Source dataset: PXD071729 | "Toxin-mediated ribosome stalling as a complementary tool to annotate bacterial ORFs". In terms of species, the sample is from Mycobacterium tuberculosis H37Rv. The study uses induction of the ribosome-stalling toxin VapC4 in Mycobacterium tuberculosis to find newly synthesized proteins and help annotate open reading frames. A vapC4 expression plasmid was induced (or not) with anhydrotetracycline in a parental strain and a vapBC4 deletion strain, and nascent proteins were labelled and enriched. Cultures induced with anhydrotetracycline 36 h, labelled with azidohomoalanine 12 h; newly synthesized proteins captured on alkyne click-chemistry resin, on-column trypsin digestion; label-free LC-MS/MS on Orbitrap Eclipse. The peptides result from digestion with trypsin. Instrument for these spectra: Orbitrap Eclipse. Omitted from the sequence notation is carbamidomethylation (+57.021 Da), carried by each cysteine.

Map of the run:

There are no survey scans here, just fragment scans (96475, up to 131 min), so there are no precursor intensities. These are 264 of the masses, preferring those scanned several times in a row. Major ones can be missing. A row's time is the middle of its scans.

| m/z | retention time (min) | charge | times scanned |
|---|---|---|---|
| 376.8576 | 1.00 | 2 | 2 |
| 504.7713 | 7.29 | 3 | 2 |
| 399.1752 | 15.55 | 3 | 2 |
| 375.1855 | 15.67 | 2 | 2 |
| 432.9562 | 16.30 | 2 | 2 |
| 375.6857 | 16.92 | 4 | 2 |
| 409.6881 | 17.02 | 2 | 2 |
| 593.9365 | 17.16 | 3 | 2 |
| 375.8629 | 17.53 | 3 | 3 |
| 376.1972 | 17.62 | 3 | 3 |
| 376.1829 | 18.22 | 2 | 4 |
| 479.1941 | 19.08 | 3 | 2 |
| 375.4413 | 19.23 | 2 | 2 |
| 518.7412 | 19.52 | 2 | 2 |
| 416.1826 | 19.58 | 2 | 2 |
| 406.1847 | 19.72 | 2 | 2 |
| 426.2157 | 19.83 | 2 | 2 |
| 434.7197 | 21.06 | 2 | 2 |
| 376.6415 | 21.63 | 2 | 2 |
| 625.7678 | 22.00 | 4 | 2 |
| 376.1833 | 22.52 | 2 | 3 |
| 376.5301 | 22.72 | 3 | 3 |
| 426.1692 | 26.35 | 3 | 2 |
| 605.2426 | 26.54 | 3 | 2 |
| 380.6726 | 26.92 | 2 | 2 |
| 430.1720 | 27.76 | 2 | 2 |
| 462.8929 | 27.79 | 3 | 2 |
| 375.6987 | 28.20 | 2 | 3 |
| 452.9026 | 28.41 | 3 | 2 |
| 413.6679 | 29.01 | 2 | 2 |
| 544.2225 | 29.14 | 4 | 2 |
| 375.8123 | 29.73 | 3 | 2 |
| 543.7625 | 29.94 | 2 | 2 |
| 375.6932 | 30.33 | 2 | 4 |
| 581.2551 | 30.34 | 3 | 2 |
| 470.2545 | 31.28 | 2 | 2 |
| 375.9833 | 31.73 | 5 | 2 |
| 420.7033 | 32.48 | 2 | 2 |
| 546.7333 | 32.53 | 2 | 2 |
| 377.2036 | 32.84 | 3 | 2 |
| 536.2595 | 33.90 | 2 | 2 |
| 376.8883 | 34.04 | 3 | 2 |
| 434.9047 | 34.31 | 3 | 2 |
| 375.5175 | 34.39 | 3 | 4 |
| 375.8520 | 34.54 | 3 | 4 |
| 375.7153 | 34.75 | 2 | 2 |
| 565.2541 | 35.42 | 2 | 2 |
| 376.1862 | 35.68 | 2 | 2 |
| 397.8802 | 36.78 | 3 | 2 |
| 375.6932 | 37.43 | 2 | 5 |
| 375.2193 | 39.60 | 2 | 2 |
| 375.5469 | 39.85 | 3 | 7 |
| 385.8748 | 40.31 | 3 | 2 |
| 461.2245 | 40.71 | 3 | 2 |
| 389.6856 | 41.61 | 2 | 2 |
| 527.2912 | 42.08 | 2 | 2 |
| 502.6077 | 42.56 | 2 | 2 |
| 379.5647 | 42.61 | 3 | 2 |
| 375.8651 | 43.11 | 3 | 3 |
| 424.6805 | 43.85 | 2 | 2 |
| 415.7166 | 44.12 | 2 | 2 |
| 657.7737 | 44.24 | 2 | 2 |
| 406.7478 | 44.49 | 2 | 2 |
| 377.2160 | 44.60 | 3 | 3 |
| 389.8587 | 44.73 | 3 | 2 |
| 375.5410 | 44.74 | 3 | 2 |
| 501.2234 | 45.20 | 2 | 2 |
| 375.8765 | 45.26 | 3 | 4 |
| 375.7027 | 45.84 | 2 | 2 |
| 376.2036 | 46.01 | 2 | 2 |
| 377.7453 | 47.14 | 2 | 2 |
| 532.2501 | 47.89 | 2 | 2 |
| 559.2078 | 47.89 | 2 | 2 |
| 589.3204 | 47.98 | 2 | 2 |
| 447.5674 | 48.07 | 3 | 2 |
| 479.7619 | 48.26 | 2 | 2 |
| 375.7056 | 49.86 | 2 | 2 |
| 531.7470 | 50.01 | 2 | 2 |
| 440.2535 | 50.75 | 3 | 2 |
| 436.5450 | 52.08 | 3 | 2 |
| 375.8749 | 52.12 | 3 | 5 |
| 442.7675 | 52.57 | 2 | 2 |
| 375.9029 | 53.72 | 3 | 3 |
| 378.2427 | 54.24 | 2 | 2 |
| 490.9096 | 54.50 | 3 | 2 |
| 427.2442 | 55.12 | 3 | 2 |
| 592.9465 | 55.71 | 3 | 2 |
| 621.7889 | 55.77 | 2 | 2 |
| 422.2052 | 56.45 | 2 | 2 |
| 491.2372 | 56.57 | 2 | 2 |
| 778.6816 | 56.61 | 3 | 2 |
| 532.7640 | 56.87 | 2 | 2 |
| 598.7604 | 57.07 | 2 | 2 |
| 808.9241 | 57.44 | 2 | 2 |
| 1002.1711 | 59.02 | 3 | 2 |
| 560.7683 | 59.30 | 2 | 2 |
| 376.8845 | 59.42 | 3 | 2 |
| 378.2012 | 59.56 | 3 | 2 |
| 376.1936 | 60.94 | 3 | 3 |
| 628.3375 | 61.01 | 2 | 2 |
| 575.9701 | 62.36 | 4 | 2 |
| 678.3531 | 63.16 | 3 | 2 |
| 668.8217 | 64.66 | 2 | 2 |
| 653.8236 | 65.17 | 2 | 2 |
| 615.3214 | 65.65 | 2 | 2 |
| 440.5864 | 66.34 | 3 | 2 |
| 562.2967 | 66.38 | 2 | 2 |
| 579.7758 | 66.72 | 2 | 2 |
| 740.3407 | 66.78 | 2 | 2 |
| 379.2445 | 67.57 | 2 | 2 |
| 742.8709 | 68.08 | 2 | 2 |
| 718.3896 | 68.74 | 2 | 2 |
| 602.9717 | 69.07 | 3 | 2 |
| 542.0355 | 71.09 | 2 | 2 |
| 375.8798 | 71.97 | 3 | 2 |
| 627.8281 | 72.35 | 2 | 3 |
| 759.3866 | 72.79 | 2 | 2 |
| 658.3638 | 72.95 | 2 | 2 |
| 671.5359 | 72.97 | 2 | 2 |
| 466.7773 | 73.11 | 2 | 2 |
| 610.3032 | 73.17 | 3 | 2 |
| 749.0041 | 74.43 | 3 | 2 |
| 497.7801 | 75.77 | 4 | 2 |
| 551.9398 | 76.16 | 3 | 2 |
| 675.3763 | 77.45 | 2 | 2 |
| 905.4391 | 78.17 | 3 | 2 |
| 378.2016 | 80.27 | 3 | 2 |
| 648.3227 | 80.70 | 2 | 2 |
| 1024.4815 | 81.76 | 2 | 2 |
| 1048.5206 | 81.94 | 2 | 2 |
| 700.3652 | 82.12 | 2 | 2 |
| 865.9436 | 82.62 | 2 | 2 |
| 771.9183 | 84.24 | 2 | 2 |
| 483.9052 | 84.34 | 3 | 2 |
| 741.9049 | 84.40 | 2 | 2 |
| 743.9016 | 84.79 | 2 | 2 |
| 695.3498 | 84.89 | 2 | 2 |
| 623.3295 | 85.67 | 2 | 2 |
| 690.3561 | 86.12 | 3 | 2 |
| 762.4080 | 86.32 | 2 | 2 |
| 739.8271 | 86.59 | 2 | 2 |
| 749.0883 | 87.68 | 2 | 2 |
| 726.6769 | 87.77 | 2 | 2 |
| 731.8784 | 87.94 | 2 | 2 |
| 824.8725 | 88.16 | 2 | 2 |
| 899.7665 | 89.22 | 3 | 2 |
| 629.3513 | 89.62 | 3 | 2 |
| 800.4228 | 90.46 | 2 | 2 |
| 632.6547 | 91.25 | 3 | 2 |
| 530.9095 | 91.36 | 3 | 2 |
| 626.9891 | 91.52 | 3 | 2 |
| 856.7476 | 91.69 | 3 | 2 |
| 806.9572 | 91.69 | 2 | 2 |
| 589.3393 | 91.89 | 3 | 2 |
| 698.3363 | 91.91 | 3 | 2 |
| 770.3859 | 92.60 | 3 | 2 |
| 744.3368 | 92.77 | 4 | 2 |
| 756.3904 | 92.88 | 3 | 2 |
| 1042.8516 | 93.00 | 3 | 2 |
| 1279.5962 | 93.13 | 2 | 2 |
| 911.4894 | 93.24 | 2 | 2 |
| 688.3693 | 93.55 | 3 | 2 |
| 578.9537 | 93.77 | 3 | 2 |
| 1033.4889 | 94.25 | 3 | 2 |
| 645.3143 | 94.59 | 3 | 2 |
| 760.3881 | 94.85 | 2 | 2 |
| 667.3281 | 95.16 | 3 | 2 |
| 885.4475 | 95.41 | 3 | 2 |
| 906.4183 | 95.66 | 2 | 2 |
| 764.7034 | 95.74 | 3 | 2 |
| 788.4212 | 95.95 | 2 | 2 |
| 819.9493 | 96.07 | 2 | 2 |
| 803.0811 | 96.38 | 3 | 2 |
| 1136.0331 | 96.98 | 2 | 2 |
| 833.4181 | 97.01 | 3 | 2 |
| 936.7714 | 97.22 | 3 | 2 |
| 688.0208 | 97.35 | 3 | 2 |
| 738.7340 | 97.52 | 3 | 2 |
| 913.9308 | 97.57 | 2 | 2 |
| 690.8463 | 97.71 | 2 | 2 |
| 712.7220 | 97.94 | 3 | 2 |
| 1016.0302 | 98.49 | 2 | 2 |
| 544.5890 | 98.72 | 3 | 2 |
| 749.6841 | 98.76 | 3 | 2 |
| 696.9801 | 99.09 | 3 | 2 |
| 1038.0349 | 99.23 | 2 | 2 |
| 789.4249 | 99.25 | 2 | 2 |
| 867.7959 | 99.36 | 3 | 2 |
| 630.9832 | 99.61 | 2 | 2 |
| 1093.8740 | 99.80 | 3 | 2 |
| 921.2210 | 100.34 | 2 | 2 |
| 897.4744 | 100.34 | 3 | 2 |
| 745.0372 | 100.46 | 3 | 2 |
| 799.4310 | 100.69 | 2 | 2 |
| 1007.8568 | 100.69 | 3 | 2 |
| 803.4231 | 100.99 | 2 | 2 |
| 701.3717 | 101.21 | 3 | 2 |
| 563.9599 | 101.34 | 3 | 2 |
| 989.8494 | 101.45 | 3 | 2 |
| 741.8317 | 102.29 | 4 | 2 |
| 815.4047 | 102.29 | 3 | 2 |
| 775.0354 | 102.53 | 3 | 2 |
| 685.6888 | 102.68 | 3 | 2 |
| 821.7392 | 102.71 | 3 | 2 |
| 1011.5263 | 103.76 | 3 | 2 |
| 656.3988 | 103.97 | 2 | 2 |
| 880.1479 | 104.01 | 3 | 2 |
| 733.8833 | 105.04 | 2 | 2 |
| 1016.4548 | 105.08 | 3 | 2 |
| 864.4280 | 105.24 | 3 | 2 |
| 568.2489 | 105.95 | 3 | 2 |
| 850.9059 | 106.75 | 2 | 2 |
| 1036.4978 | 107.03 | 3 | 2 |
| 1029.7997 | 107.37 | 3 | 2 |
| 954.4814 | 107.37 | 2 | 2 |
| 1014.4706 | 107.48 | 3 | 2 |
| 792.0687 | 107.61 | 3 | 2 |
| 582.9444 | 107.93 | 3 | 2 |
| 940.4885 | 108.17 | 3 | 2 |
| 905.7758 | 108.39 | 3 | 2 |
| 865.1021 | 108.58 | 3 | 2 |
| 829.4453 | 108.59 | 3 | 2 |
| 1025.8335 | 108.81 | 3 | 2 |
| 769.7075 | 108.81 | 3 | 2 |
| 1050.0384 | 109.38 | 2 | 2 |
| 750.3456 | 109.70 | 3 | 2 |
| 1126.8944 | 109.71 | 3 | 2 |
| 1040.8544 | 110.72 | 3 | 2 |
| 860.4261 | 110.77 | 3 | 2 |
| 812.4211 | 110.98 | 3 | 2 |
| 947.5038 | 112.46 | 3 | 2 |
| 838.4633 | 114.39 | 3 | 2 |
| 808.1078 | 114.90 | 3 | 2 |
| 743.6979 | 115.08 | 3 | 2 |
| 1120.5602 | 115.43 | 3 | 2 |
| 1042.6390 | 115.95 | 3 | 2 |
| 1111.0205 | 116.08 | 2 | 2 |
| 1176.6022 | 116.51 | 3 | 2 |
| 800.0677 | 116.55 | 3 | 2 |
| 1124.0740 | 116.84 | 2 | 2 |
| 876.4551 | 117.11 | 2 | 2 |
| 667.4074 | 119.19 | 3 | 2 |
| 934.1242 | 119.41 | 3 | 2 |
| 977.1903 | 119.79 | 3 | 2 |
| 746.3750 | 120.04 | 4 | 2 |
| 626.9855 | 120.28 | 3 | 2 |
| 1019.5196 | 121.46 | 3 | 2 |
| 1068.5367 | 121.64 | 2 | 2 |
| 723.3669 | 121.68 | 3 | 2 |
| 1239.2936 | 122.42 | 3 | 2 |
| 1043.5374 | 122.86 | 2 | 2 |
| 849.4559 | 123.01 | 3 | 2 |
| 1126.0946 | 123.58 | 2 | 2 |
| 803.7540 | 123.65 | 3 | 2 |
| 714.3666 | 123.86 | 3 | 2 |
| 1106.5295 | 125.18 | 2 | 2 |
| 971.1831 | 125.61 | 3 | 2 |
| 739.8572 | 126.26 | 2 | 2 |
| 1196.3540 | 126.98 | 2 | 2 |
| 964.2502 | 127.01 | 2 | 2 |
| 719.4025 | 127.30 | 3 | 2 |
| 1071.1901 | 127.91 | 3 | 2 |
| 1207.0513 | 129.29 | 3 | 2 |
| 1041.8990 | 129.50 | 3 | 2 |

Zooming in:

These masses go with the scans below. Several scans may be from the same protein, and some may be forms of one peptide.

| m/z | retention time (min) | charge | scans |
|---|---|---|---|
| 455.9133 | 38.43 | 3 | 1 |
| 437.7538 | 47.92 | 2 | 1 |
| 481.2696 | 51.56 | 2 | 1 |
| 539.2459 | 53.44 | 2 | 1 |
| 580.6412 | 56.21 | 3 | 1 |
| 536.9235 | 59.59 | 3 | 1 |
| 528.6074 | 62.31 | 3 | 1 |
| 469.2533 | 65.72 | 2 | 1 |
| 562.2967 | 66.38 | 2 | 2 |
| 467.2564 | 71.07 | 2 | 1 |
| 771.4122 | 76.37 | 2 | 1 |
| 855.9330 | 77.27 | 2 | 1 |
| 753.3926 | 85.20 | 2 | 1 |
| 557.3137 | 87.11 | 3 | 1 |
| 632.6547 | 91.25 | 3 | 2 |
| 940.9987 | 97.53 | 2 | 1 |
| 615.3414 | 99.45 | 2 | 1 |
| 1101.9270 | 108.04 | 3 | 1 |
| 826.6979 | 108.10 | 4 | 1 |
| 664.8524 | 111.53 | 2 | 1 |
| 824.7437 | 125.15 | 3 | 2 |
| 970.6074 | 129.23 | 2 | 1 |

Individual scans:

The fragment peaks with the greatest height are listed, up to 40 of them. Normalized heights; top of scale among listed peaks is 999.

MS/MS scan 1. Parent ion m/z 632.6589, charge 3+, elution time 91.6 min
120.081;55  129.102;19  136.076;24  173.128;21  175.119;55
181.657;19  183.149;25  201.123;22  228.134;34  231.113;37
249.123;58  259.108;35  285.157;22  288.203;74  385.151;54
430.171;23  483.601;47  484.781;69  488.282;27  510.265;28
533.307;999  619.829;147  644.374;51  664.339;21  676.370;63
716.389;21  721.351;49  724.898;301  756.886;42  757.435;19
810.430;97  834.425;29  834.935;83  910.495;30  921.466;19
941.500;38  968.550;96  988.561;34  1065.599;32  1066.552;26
What it could be:
#1 EFGNPLGDRPPLDELAR | 0.99
Protein: Anti-sigma-D factor RsdA (rsdA, P9WJ71)
Fragment ions: 120.081 is imm F, 175.119 is y1, 249.123 is a2, 259.108 is b2-H2O, 430.171 is b4-H2O, 488.282 is y4, 619.829 is y11++, 676.370 is y12++, 716.389 is y6, 724.898 is y13++, 810.430 is y15++, 910.495 is y8

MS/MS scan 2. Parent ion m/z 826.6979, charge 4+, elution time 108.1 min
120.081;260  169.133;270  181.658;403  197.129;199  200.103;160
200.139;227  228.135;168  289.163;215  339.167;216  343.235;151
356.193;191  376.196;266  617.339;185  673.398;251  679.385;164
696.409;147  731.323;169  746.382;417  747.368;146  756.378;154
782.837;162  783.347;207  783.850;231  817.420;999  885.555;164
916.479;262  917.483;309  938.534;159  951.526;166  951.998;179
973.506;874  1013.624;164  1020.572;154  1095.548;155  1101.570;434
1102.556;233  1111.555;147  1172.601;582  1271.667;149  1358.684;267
What it could be:
#1 QVQLNILEVKNPESQAQLVAQGVAEQLSNR | 0.90
Protein: Small ribosomal subunit protein uS3 (rpsC, P9WH37)
Fragment ions: 200.103 is internal QA, 200.139 is a2, 228.135 is b2, 289.163 is y2, 339.167 is b3-NH3, 356.193 is b3, 376.196 is y3, 617.339 is y5, 679.385 is b6-NH3, 696.409 is b6, 746.382 is y6, 817.420 is y7, 916.479 is y8, 938.534 is b8, 951.998 is b17-NH3++, 973.506 is y9, 1020.572 is b9-NH3, 1101.570 is y10, 1172.601 is y11, 1271.667 is y12

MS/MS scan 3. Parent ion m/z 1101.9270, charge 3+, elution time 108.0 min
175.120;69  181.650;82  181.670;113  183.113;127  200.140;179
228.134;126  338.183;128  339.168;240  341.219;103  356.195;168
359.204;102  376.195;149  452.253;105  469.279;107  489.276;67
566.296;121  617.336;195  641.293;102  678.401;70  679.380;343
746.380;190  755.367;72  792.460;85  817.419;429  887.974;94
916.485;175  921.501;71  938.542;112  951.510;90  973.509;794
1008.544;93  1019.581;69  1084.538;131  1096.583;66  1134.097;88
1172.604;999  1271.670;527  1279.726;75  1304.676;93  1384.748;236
Same neutral mass as scan 2, in a different charge state and at about the same time. Shared peaks include scan 2's y3, y5, y6, y7, y8, y9, y11 and y12.
What it could be:
#1 QVQLNILEVKNPESQAQLVAQGVAEQLSNR | 0.99
Protein: Small ribosomal subunit protein uS3 (rpsC, P9WH37)
Fragment ions: 175.120 is y1, 200.140 is a2, 228.134 is b2, 338.183 is b3-H2O, 339.168 is b3-NH3, 341.219 is internal VQL, 356.195 is b3, 376.195 is y3, 452.253 is b4-NH3, 469.279 is b4, 489.276 is y4, 566.296 is b5-NH3, 617.336 is y5, 641.293 is internal PESQAQ, 678.401 is b6-H2O, 679.380 is b6-NH3, 746.380 is y6, 792.460 is b7-NH3, 817.419 is y7, 887.974 is b16-NH3++, 916.485 is y8, 921.501 is b8-NH3, 938.542 is b8, 951.510 is b17-H2O++, 973.509 is y9, 1008.544 is b18-NH3++, 1019.581 is b9-H2O, 1084.538 is y10-NH3, 1134.097 is y21++, 1172.604 is y11, 1271.670 is y12, 1279.726 is b11, 1304.676 is y24++, 1384.748 is y13

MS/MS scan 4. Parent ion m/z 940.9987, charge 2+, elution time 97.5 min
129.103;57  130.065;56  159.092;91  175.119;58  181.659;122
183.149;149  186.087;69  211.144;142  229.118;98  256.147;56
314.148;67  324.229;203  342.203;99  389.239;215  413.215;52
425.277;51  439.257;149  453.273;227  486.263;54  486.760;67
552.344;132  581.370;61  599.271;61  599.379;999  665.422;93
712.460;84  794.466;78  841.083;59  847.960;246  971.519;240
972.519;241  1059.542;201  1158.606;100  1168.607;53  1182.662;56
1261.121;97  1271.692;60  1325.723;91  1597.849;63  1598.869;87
What it could be:
#1 WPPASALVSQDEAVAALR | 0.90
Protein: Anti-sigma-D factor RsdA (rsdA, P9WJ71)
Fragment ions: 159.092 is imm W, 175.119 is y1, 256.147 is a2, 486.760 is y9++, 847.960 is y17++, 972.519 is y9, 1059.542 is y10, 1158.606 is y11, 1271.692 is y12, 1325.723 is y13-NH3, 1597.849 is y16
Apparently also in the isolation window: AGGQVWLM[+15.9949]PHNPAFDPIPGNDATVLGK [z=3] - 186.087 is b3, 314.148 is b4, 413.215 is b5, 971.519 is y10

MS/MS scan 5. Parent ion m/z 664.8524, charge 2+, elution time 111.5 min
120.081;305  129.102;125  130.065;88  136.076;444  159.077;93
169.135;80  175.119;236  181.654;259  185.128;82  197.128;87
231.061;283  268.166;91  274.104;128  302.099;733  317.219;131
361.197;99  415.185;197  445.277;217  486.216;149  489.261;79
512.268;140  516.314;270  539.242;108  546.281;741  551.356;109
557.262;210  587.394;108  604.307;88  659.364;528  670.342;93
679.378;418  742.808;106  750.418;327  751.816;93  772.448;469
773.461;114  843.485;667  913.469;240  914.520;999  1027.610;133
What it could be:
#1 DDALAALLGQWR | 0.99
Protein: Anti-sigma-D factor RsdA (rsdA, P9WJ71)
Fragment ions: 175.119 is y1, 185.128 is internal AL, 231.061 is b2, 274.104 is a3, 302.099 is b3, 361.197 is y2, 415.185 is b4, 486.216 is b5, 489.261 is y3, 539.242 is b6-H2O, 546.281 is y4, 557.262 is b6, 659.364 is y5, 670.342 is b7, 772.448 is y6, 843.485 is y7, 914.520 is y8, 1027.610 is y9

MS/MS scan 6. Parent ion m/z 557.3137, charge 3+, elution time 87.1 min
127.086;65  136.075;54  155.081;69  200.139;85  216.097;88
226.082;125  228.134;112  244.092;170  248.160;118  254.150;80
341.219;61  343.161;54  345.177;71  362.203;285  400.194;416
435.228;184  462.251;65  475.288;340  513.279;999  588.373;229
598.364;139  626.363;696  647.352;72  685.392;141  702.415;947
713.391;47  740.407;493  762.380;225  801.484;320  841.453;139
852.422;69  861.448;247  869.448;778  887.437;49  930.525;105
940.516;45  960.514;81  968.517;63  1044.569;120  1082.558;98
What it could be:
#1 RQDLINEVNLLNTK | 0.99
Protein: Anti-sigma-D factor RsdA (rsdA, P9WJ71)
Fragment ions: 200.139 is internal IN-CO, 216.097 is internal NT, 228.134 is internal IN, 244.092 is internal QD, 248.160 is y2, 341.219 is internal LIN, 343.161 is internal NEV, 345.177 is y3-NH3, 362.203 is y3, 400.194 is b3, 435.228 is b7++, 475.288 is y4, 513.279 is b4, 588.373 is y5, 598.364 is a5, 626.363 is b5, 685.392 is y6-NH3, 702.415 is y6, 740.407 is b6, 801.484 is y7, 841.453 is a7, 852.422 is b7-NH3, 869.448 is b7, 930.525 is y8, 940.516 is a8, 968.517 is b8, 1044.569 is y9, 1082.558 is b9

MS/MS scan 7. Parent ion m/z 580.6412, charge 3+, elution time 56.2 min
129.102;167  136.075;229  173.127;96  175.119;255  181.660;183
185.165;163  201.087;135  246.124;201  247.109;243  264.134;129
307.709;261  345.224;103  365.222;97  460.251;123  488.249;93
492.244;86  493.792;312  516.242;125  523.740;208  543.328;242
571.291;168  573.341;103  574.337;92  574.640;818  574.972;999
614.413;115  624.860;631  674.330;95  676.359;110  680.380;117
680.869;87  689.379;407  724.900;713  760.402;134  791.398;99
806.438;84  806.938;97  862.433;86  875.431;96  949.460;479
What it could be:
#1 QYAEYVKEDVAIRR | 0.99
Protein: Small ribosomal subunit protein uS3 (rpsC, P9WH37)
Fragment ions: 136.075 is imm Y, 175.119 is y1, 201.087 is internal AE, 264.134 is a2, 307.709 is y5++, 365.222 is y6++, 493.792 is y8++, 543.328 is y9++, 574.640 is precursor-H2O+++, 574.972 is precursor-NH3+++, 614.413 is y5, 624.860 is y10++, 680.380 is y11-H2O++, 680.869 is y11-NH3++, 689.379 is y11++, 724.900 is y12++, 806.438 is y13++, 806.938 is y13++ isotope

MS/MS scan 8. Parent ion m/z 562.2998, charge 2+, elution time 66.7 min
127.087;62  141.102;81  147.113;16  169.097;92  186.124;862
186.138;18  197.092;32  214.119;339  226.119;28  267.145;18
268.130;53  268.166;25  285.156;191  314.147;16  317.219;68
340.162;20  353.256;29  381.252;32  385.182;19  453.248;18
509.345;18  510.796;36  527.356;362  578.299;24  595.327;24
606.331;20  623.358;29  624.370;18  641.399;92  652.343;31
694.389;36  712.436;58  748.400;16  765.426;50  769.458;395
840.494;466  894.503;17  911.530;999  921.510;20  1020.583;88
What it could be: none found

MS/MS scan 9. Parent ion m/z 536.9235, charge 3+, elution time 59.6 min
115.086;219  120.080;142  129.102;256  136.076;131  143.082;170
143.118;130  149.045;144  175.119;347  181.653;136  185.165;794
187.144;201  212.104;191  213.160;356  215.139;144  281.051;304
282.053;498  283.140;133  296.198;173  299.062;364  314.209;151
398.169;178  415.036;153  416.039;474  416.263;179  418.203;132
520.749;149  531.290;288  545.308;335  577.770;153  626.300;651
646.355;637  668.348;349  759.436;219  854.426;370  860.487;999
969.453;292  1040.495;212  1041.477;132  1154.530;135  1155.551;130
What it could be:
#1 AAVDPNADWHDQIR via the M+1 peak | 0.99
Protein: Possible transcriptional regulatory protein (Rv0135c, P96812)
Fragment ions: 115.086 is a2, 143.082 is b2, 175.119 is y1, 283.140 is internal PNA, 398.169 is internal DPNA, 416.263 is y3, 520.749 is y8++, 531.290 is y4, 577.770 is y9++, 626.300 is y10++, 668.348 is y5, 854.426 is y6, 969.453 is y7, 1040.495 is y8, 1154.530 is y9

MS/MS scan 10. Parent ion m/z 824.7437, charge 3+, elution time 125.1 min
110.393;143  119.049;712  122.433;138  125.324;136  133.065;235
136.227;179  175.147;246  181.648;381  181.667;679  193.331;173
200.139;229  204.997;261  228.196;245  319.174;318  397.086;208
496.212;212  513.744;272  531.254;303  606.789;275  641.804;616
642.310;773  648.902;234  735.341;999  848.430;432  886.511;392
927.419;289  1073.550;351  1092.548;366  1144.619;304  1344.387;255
What it could be:
#1 SGDGPGGASVAAVANAVATALGFPDSGR | 0.60
Protein: Possible secreted protease (Rv2672, P71969), if the peptide is right
Fragment ions: 319.174 is y3, 531.254 is y5, 735.341 is y7, 848.430 is y8, 927.419 is b12, 1073.550 is y11-H2O

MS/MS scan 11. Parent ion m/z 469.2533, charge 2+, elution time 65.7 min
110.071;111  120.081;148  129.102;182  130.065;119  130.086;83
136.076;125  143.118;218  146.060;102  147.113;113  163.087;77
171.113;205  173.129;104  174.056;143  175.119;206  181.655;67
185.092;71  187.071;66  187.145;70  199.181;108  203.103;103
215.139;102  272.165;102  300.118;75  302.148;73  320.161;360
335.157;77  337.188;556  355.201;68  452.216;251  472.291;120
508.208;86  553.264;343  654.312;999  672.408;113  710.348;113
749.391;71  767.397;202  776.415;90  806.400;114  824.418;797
What it could be:
#1 LGITTDW[+3.9949]K | 0.90
Protein: Small ribosomal subunit protein uS3 (rpsC, P9WH37)
Fragment ions: 129.102 is y1-H2O, 130.086 is y1-NH3, 143.118 is a2, 147.113 is y1, 171.113 is b2, 185.092 is internal TT-H2O, 187.145 is internal IT-CO, 203.103 is internal TT, 215.139 is internal IT, 320.161 is y2-NH3, 337.188 is y2, 452.216 is y3, 508.208 is internal TTDW[+3.9949], 553.264 is y4, 654.312 is y5, 749.391 is y6-H2O, 767.397 is y6, 806.400 is y7-H2O, 824.418 is y7

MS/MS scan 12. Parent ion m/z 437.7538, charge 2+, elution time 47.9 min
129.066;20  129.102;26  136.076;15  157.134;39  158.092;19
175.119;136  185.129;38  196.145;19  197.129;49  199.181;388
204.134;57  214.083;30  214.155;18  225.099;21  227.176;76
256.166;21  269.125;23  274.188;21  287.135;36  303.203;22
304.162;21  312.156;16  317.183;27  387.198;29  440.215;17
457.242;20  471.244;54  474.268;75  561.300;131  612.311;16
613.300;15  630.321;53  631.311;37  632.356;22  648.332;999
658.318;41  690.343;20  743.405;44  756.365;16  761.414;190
What it could be:
#1 LLSSGLER | 0.99
Protein: Small ribosomal subunit protein uS3 (rpsC, P9WH37)
Fragment ions: 158.092 is y1-NH3, 175.119 is y1, 199.181 is a2, 227.176 is b2, 287.135 is y2-NH3, 304.162 is y2, 457.242 is y4-NH3, 474.268 is y4, 561.300 is y5, 630.321 is y6-H2O, 631.311 is y6-NH3, 648.332 is y6, 743.405 is y7-H2O, 761.414 is y7

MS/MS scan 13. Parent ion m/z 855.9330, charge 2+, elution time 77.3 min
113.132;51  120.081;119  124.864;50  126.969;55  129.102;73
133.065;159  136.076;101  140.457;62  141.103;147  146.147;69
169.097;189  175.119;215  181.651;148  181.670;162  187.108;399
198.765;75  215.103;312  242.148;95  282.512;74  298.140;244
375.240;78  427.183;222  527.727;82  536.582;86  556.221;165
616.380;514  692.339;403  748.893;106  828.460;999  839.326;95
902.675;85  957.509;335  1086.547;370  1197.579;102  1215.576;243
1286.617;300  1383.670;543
What it could be:
#1 DVLPAEEEPDGALTVR | 0.99
Protein: Uncharacterized protein (Rv2360c, O05838)
Fragment ions: 141.103 is internal PA-CO, 169.097 is internal PA, 175.119 is y1, 187.108 is a2, 215.103 is b2, 242.148 is internal GAL, 298.140 is internal PAE, 375.240 is y3, 427.183 is internal PAEE, 616.380 is y6, 692.339 is y13++, 748.893 is y14++, 828.460 is y8, 957.509 is y9, 1086.547 is y10, 1197.579 is y11-H2O, 1215.576 is y11, 1286.617 is y12, 1383.670 is y13

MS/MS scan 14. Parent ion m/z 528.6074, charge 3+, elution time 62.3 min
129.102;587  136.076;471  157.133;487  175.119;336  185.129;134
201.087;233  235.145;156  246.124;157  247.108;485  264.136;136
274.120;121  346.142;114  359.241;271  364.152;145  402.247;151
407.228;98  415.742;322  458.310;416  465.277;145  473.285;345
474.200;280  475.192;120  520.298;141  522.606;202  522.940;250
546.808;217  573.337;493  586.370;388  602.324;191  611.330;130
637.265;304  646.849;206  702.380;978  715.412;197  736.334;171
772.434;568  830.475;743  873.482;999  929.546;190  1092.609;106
Against scan 7, this peptide measures about 156.10 Da lighter. Recurring here: scan 7's y1. Shifted by that mass, divided by the ion's charge: that scan's y5 to 458.310 (y4 here), y8++ to 415.742 (y7++ here), y9++ to 465.277 (y8++ here), y10++ to 546.808 (y9++ here), y11++ to 611.330 (y10++ here).
What it could be:
#1 QYAEYVKEDVAIR | 0.99
Protein: Small ribosomal subunit protein uS3 (rpsC, P9WH37)
Fragment ions: 136.076 is imm Y, 175.119 is y1, 201.087 is internal AE, 264.136 is a2, 274.120 is b2-H2O, 346.142 is b3-NH3, 359.241 is y3, 364.152 is internal YAE, 407.228 is y7-NH3++, 415.742 is y7++, 458.310 is y4, 465.277 is y8++, 474.200 is b4-H2O, 522.606 is precursor-H2O+++, 522.940 is precursor-H2O+++ isotope, 546.808 is y9++, 573.337 is y5, 602.324 is y10-H2O++, 611.330 is y10++, 637.265 is b5-H2O, 646.849 is y11++, 702.380 is y6, 736.334 is b6-H2O, 830.475 is y7, 929.546 is y8, 1092.609 is y9
Apparently also in the isolation window: ALTGELAAGVR [z=2] - 185.129 is b2, 402.247 is y4, 473.285 is y5, 586.370 is y6, 715.412 is y7, 772.434 is y8, 873.482 is y9

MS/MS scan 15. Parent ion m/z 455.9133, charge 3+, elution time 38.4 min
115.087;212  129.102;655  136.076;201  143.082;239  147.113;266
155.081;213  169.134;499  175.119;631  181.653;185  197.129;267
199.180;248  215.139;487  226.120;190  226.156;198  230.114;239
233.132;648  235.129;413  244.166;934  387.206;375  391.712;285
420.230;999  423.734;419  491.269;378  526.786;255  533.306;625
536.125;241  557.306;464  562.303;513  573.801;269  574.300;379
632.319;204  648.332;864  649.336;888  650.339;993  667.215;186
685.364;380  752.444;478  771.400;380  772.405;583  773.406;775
What it could be:
#1 ELAAAAPAGADRPR | 0.90
Protein: Small ribosomal subunit protein uS3 (rpsC, P9WH37)
Fragment ions: 175.119 is y1, 215.139 is a2, 420.230 is y8++, 491.269 is y10++, 526.786 is y11++, 562.303 is y12++

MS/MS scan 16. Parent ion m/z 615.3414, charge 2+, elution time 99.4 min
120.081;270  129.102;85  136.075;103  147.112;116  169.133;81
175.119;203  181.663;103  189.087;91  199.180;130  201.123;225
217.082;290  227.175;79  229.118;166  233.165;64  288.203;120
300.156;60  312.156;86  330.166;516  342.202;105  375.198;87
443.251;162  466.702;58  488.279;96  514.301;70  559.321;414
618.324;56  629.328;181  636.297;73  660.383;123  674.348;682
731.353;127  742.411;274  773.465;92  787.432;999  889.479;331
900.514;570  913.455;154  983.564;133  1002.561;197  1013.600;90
What it could be:
#1 TDLLLDALAER | 0.99
Protein: Anti-sigma-D factor RsdA (rsdA, P9WJ71)
Fragment ions: 175.119 is y1, 189.087 is a2, 199.180 is internal LL-CO, 217.082 is b2, 227.175 is internal LL, 300.156 is internal LDA, 312.156 is b3-H2O, 330.166 is b3, 375.198 is y3, 443.251 is b4, 488.279 is y4, 559.321 is y5, 674.348 is y6, 787.432 is y7, 900.514 is y8, 1013.600 is y9
Apparently also in the isolation window: EVIFLDELPR [z=2] - 229.118 is b2, 342.202 is b3, 514.301 is y4, 629.328 is y5, 742.411 is y6, 889.479 is y7, 1002.561 is y8

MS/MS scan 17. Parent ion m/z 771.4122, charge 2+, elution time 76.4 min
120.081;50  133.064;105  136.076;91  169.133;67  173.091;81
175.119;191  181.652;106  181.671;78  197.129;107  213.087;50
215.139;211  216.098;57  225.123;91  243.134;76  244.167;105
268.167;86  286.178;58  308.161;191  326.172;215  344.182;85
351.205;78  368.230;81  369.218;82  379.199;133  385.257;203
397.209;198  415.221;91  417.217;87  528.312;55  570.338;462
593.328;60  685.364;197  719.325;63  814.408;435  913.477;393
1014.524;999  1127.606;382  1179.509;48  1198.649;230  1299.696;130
What it could be:
#1 ELTALTVEDGQPIR | 0.99
Protein: Possible transcriptional regulatory protein (Rv0135c, P96812)
Fragment ions: 173.091 is internal TA, 175.119 is y1, 215.139 is a2, 225.123 is b2-H2O, 243.134 is b2, 268.167 is internal LTA-H2O, 286.178 is internal LTA, 326.172 is b3-H2O, 344.182 is b3, 368.230 is y3-NH3, 385.257 is y3, 397.209 is b4-H2O, 415.221 is b4, 570.338 is y5, 685.364 is y6, 814.408 is y7, 913.477 is y8, 1014.524 is y9, 1127.606 is y10, 1198.649 is y11, 1299.696 is y12

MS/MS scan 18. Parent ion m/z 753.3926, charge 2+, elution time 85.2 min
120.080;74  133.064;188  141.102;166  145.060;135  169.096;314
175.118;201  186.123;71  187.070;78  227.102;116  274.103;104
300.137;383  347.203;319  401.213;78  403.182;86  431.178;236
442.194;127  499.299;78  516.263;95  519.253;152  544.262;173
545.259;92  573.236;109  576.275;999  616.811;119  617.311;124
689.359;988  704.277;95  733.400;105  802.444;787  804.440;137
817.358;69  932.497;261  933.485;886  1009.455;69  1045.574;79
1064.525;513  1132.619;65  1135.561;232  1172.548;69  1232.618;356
What it could be:
#1 EFPSLGAAAYPVQR | 0.90
Protein: Possible transcriptional regulatory protein (Rv0135c, P96812)
Fragment ions: 120.080 is imm F, 175.118 is y1, 499.299 is y4, 733.400 is y6, 804.440 is y7, 932.497 is y9, 1045.574 is y10, 1132.619 is y11
Apparently also in the isolation window: SGEPAMMLIGGDATR [z=2] - 145.060 is b2, 274.103 is b3, 347.203 is y3, 442.194 is b5, 519.253 is y5, 573.236 is b6, 576.275 is y6, 689.359 is y7, 704.277 is b7, 802.444 is y8, 817.358 is b8, 933.485 is y9, 1064.525 is y10, 1135.561 is y11, 1232.618 is y12

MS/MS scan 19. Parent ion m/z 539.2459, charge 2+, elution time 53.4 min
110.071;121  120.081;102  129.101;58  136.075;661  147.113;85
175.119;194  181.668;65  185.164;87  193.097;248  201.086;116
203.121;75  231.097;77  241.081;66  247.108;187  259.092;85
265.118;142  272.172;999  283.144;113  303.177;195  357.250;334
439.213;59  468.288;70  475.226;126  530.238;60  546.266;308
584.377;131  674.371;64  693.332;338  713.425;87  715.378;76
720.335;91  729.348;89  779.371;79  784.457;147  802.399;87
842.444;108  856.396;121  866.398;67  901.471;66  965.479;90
What it could be:
#1 GYYFAGDGAR via the M+1 peak | 0.90
#2 EEVDFADPR | 0.05
Protein: Acetyl-coenzyme A synthetase (acsA, P9WQD1)
Fragment ions (first sequence): 120.081 is imm F, 136.075 is imm Y, 175.119 is y1, 193.097 is a2, 303.177 is y3, 475.226 is y5, 546.266 is y6, 693.332 is y7, 856.396 is y8

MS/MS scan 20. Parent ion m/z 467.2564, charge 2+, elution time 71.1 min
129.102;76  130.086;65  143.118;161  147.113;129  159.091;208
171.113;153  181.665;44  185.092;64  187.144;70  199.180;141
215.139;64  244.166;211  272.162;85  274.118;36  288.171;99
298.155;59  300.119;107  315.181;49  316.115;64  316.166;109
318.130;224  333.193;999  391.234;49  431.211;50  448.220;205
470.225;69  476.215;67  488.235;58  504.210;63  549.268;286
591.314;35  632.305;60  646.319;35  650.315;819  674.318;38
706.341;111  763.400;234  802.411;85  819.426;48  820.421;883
Compared with scan 11, the neutral mass is about 3.99 Da lighter. Recurring here: that scan's b2 and y1. Shifted by that mass: scan 11's y2 to 333.193, y3 to 448.220, y4 to 549.268, y5 to 650.315, y6 to 763.400.
What it could be:
#1 LGITTDWK | 0.99
Protein: Small ribosomal subunit protein uS3 (rpsC, P9WH37)
Fragment ions: 129.102 is y1-H2O, 130.086 is y1-NH3, 143.118 is a2, 147.113 is y1, 159.091 is imm W, 171.113 is b2, 187.144 is internal IT-CO, 215.139 is internal IT, 272.162 is internal GIT, 300.119 is internal TTD-H2O, 315.181 is y2-H2O, 316.166 is y2-NH3, 318.130 is internal TTD, 333.193 is y2, 431.211 is internal ITTD, 448.220 is y3, 504.210 is internal TTDW, 549.268 is y4, 632.305 is y5-H2O, 650.315 is y5, 763.400 is y6, 802.411 is y7-H2O, 820.421 is y7
Apparently also in the isolation window: LLDAEFPK [z=2] - 244.166 is y2, 391.234 is y3, 591.314 is y5, 706.341 is y6, 819.426 is y7

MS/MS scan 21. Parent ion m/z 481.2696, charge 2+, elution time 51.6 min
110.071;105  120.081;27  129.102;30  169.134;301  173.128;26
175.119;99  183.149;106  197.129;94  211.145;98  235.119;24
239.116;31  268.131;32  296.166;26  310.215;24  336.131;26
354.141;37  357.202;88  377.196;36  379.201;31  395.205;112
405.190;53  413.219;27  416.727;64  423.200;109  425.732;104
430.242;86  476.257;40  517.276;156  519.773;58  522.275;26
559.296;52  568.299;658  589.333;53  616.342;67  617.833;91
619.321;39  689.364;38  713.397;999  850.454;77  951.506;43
What it could be:
#1 ATTVSDIVR | 0.60
#2 ATLSELATR | 0.30
Protein: Possible transcriptional regulatory protein (Rv0135c, P96812), if the peptide is right
Fragment ions (first sequence): 175.119 is y1, 589.333 is y5
Apparently also in the isolation window: LPVPSTHPVSPGTR [z=3] - 211.145 is b2, 310.215 is b3, 430.242 is y4, 517.276 is y5, 616.342 is y6, 713.397 is y7, 850.454 is y8, 951.506 is y9

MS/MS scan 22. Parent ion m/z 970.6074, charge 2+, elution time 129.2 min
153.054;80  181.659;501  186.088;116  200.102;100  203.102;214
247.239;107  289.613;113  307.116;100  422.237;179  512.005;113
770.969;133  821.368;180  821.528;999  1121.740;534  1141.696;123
What it could be:
#1 ANLPPLNVPLAVILLGGLR | 0.60
Protein: Possible transcriptional regulatory protein (Rv0135c, P96812), if the peptide is right
Fragment ions: 186.088 is b2, 422.237 is internal NLPP, 821.528 is y16++, 1121.740 is y11

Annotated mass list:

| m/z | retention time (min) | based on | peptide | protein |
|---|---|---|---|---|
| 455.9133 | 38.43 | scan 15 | ELAAAAPAGADRPR | rpsC |
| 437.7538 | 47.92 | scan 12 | LLSSGLER | rpsC |
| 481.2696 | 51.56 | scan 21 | ATTVSDIVR (uncertain) | Possible transcriptional regulatory protein (P96812), if the peptide is right |
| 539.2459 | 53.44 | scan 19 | GYYFAGDGAR via the M+1 peak | acsA |
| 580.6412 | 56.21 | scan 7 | QYAEYVKEDVAIRR | rpsC |
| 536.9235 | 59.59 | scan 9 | AAVDPNADWHDQIR via the M+1 peak | Possible transcriptional regulatory protein (P96812) |
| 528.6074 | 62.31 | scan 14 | QYAEYVKEDVAIR | rpsC |
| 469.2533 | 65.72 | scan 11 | LGITTDW[+3.9949]K | rpsC |
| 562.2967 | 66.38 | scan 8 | unassigned | - |
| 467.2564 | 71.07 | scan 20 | LGITTDWK | rpsC |
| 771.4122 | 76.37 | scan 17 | ELTALTVEDGQPIR | Possible transcriptional regulatory protein (P96812) |
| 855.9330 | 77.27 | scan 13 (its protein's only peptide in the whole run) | DVLPAEEEPDGALTVR | Uncharacterized protein (O05838) (rests on one peptide) |
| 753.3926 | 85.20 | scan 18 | EFPSLGAAAYPVQR | Possible transcriptional regulatory protein (P96812) |
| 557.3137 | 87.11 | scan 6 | RQDLINEVNLLNTK | rsdA |
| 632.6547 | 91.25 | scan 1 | EFGNPLGDRPPLDELAR | rsdA |
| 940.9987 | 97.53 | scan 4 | WPPASALVSQDEAVAALR | rsdA |
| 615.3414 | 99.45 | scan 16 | TDLLLDALAER | rsdA |
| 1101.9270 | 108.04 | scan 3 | QVQLNILEVKNPESQAQLVAQGVAEQLSNR | rpsC |
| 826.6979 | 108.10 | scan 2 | QVQLNILEVKNPESQAQLVAQGVAEQLSNR | rpsC |
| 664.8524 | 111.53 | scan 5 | DDALAALLGQWR | rsdA |
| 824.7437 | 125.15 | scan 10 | SGDGPGGASVAAVANAVATALGFPDSGR (uncertain) | Possible secreted protease (P71969), if the peptide is right |
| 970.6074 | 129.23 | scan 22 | ANLPPLNVPLAVILLGGLR (uncertain) | Possible transcriptional regulatory protein (P96812), if the peptide is right |

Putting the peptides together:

- Scans 1, 4, 5, 6 and 16: 5 peptides of Anti-sigma-D factor RsdA (rsdA, P9WJ71). These scans cover residues 3-30, 40-51, 56-73 and 176-189 of its 299 residues.
- Scans 2, 3, 7, 11, 12, 14, 15 and 20: 6 peptides of Small ribosomal subunit protein uS3 (rpsC, P9WH37). These scans cover residues 12-19, 27-48, 97-126 and 213-226 of its 274 residues.
- Scans 9, 17 and 18: 3 peptides of Possible transcriptional regulatory protein (Rv0135c, P96812). These scans cover residues 80-93, 116-129 and 170-183 of its 201 residues. Scans 21 and 22 may belong here too.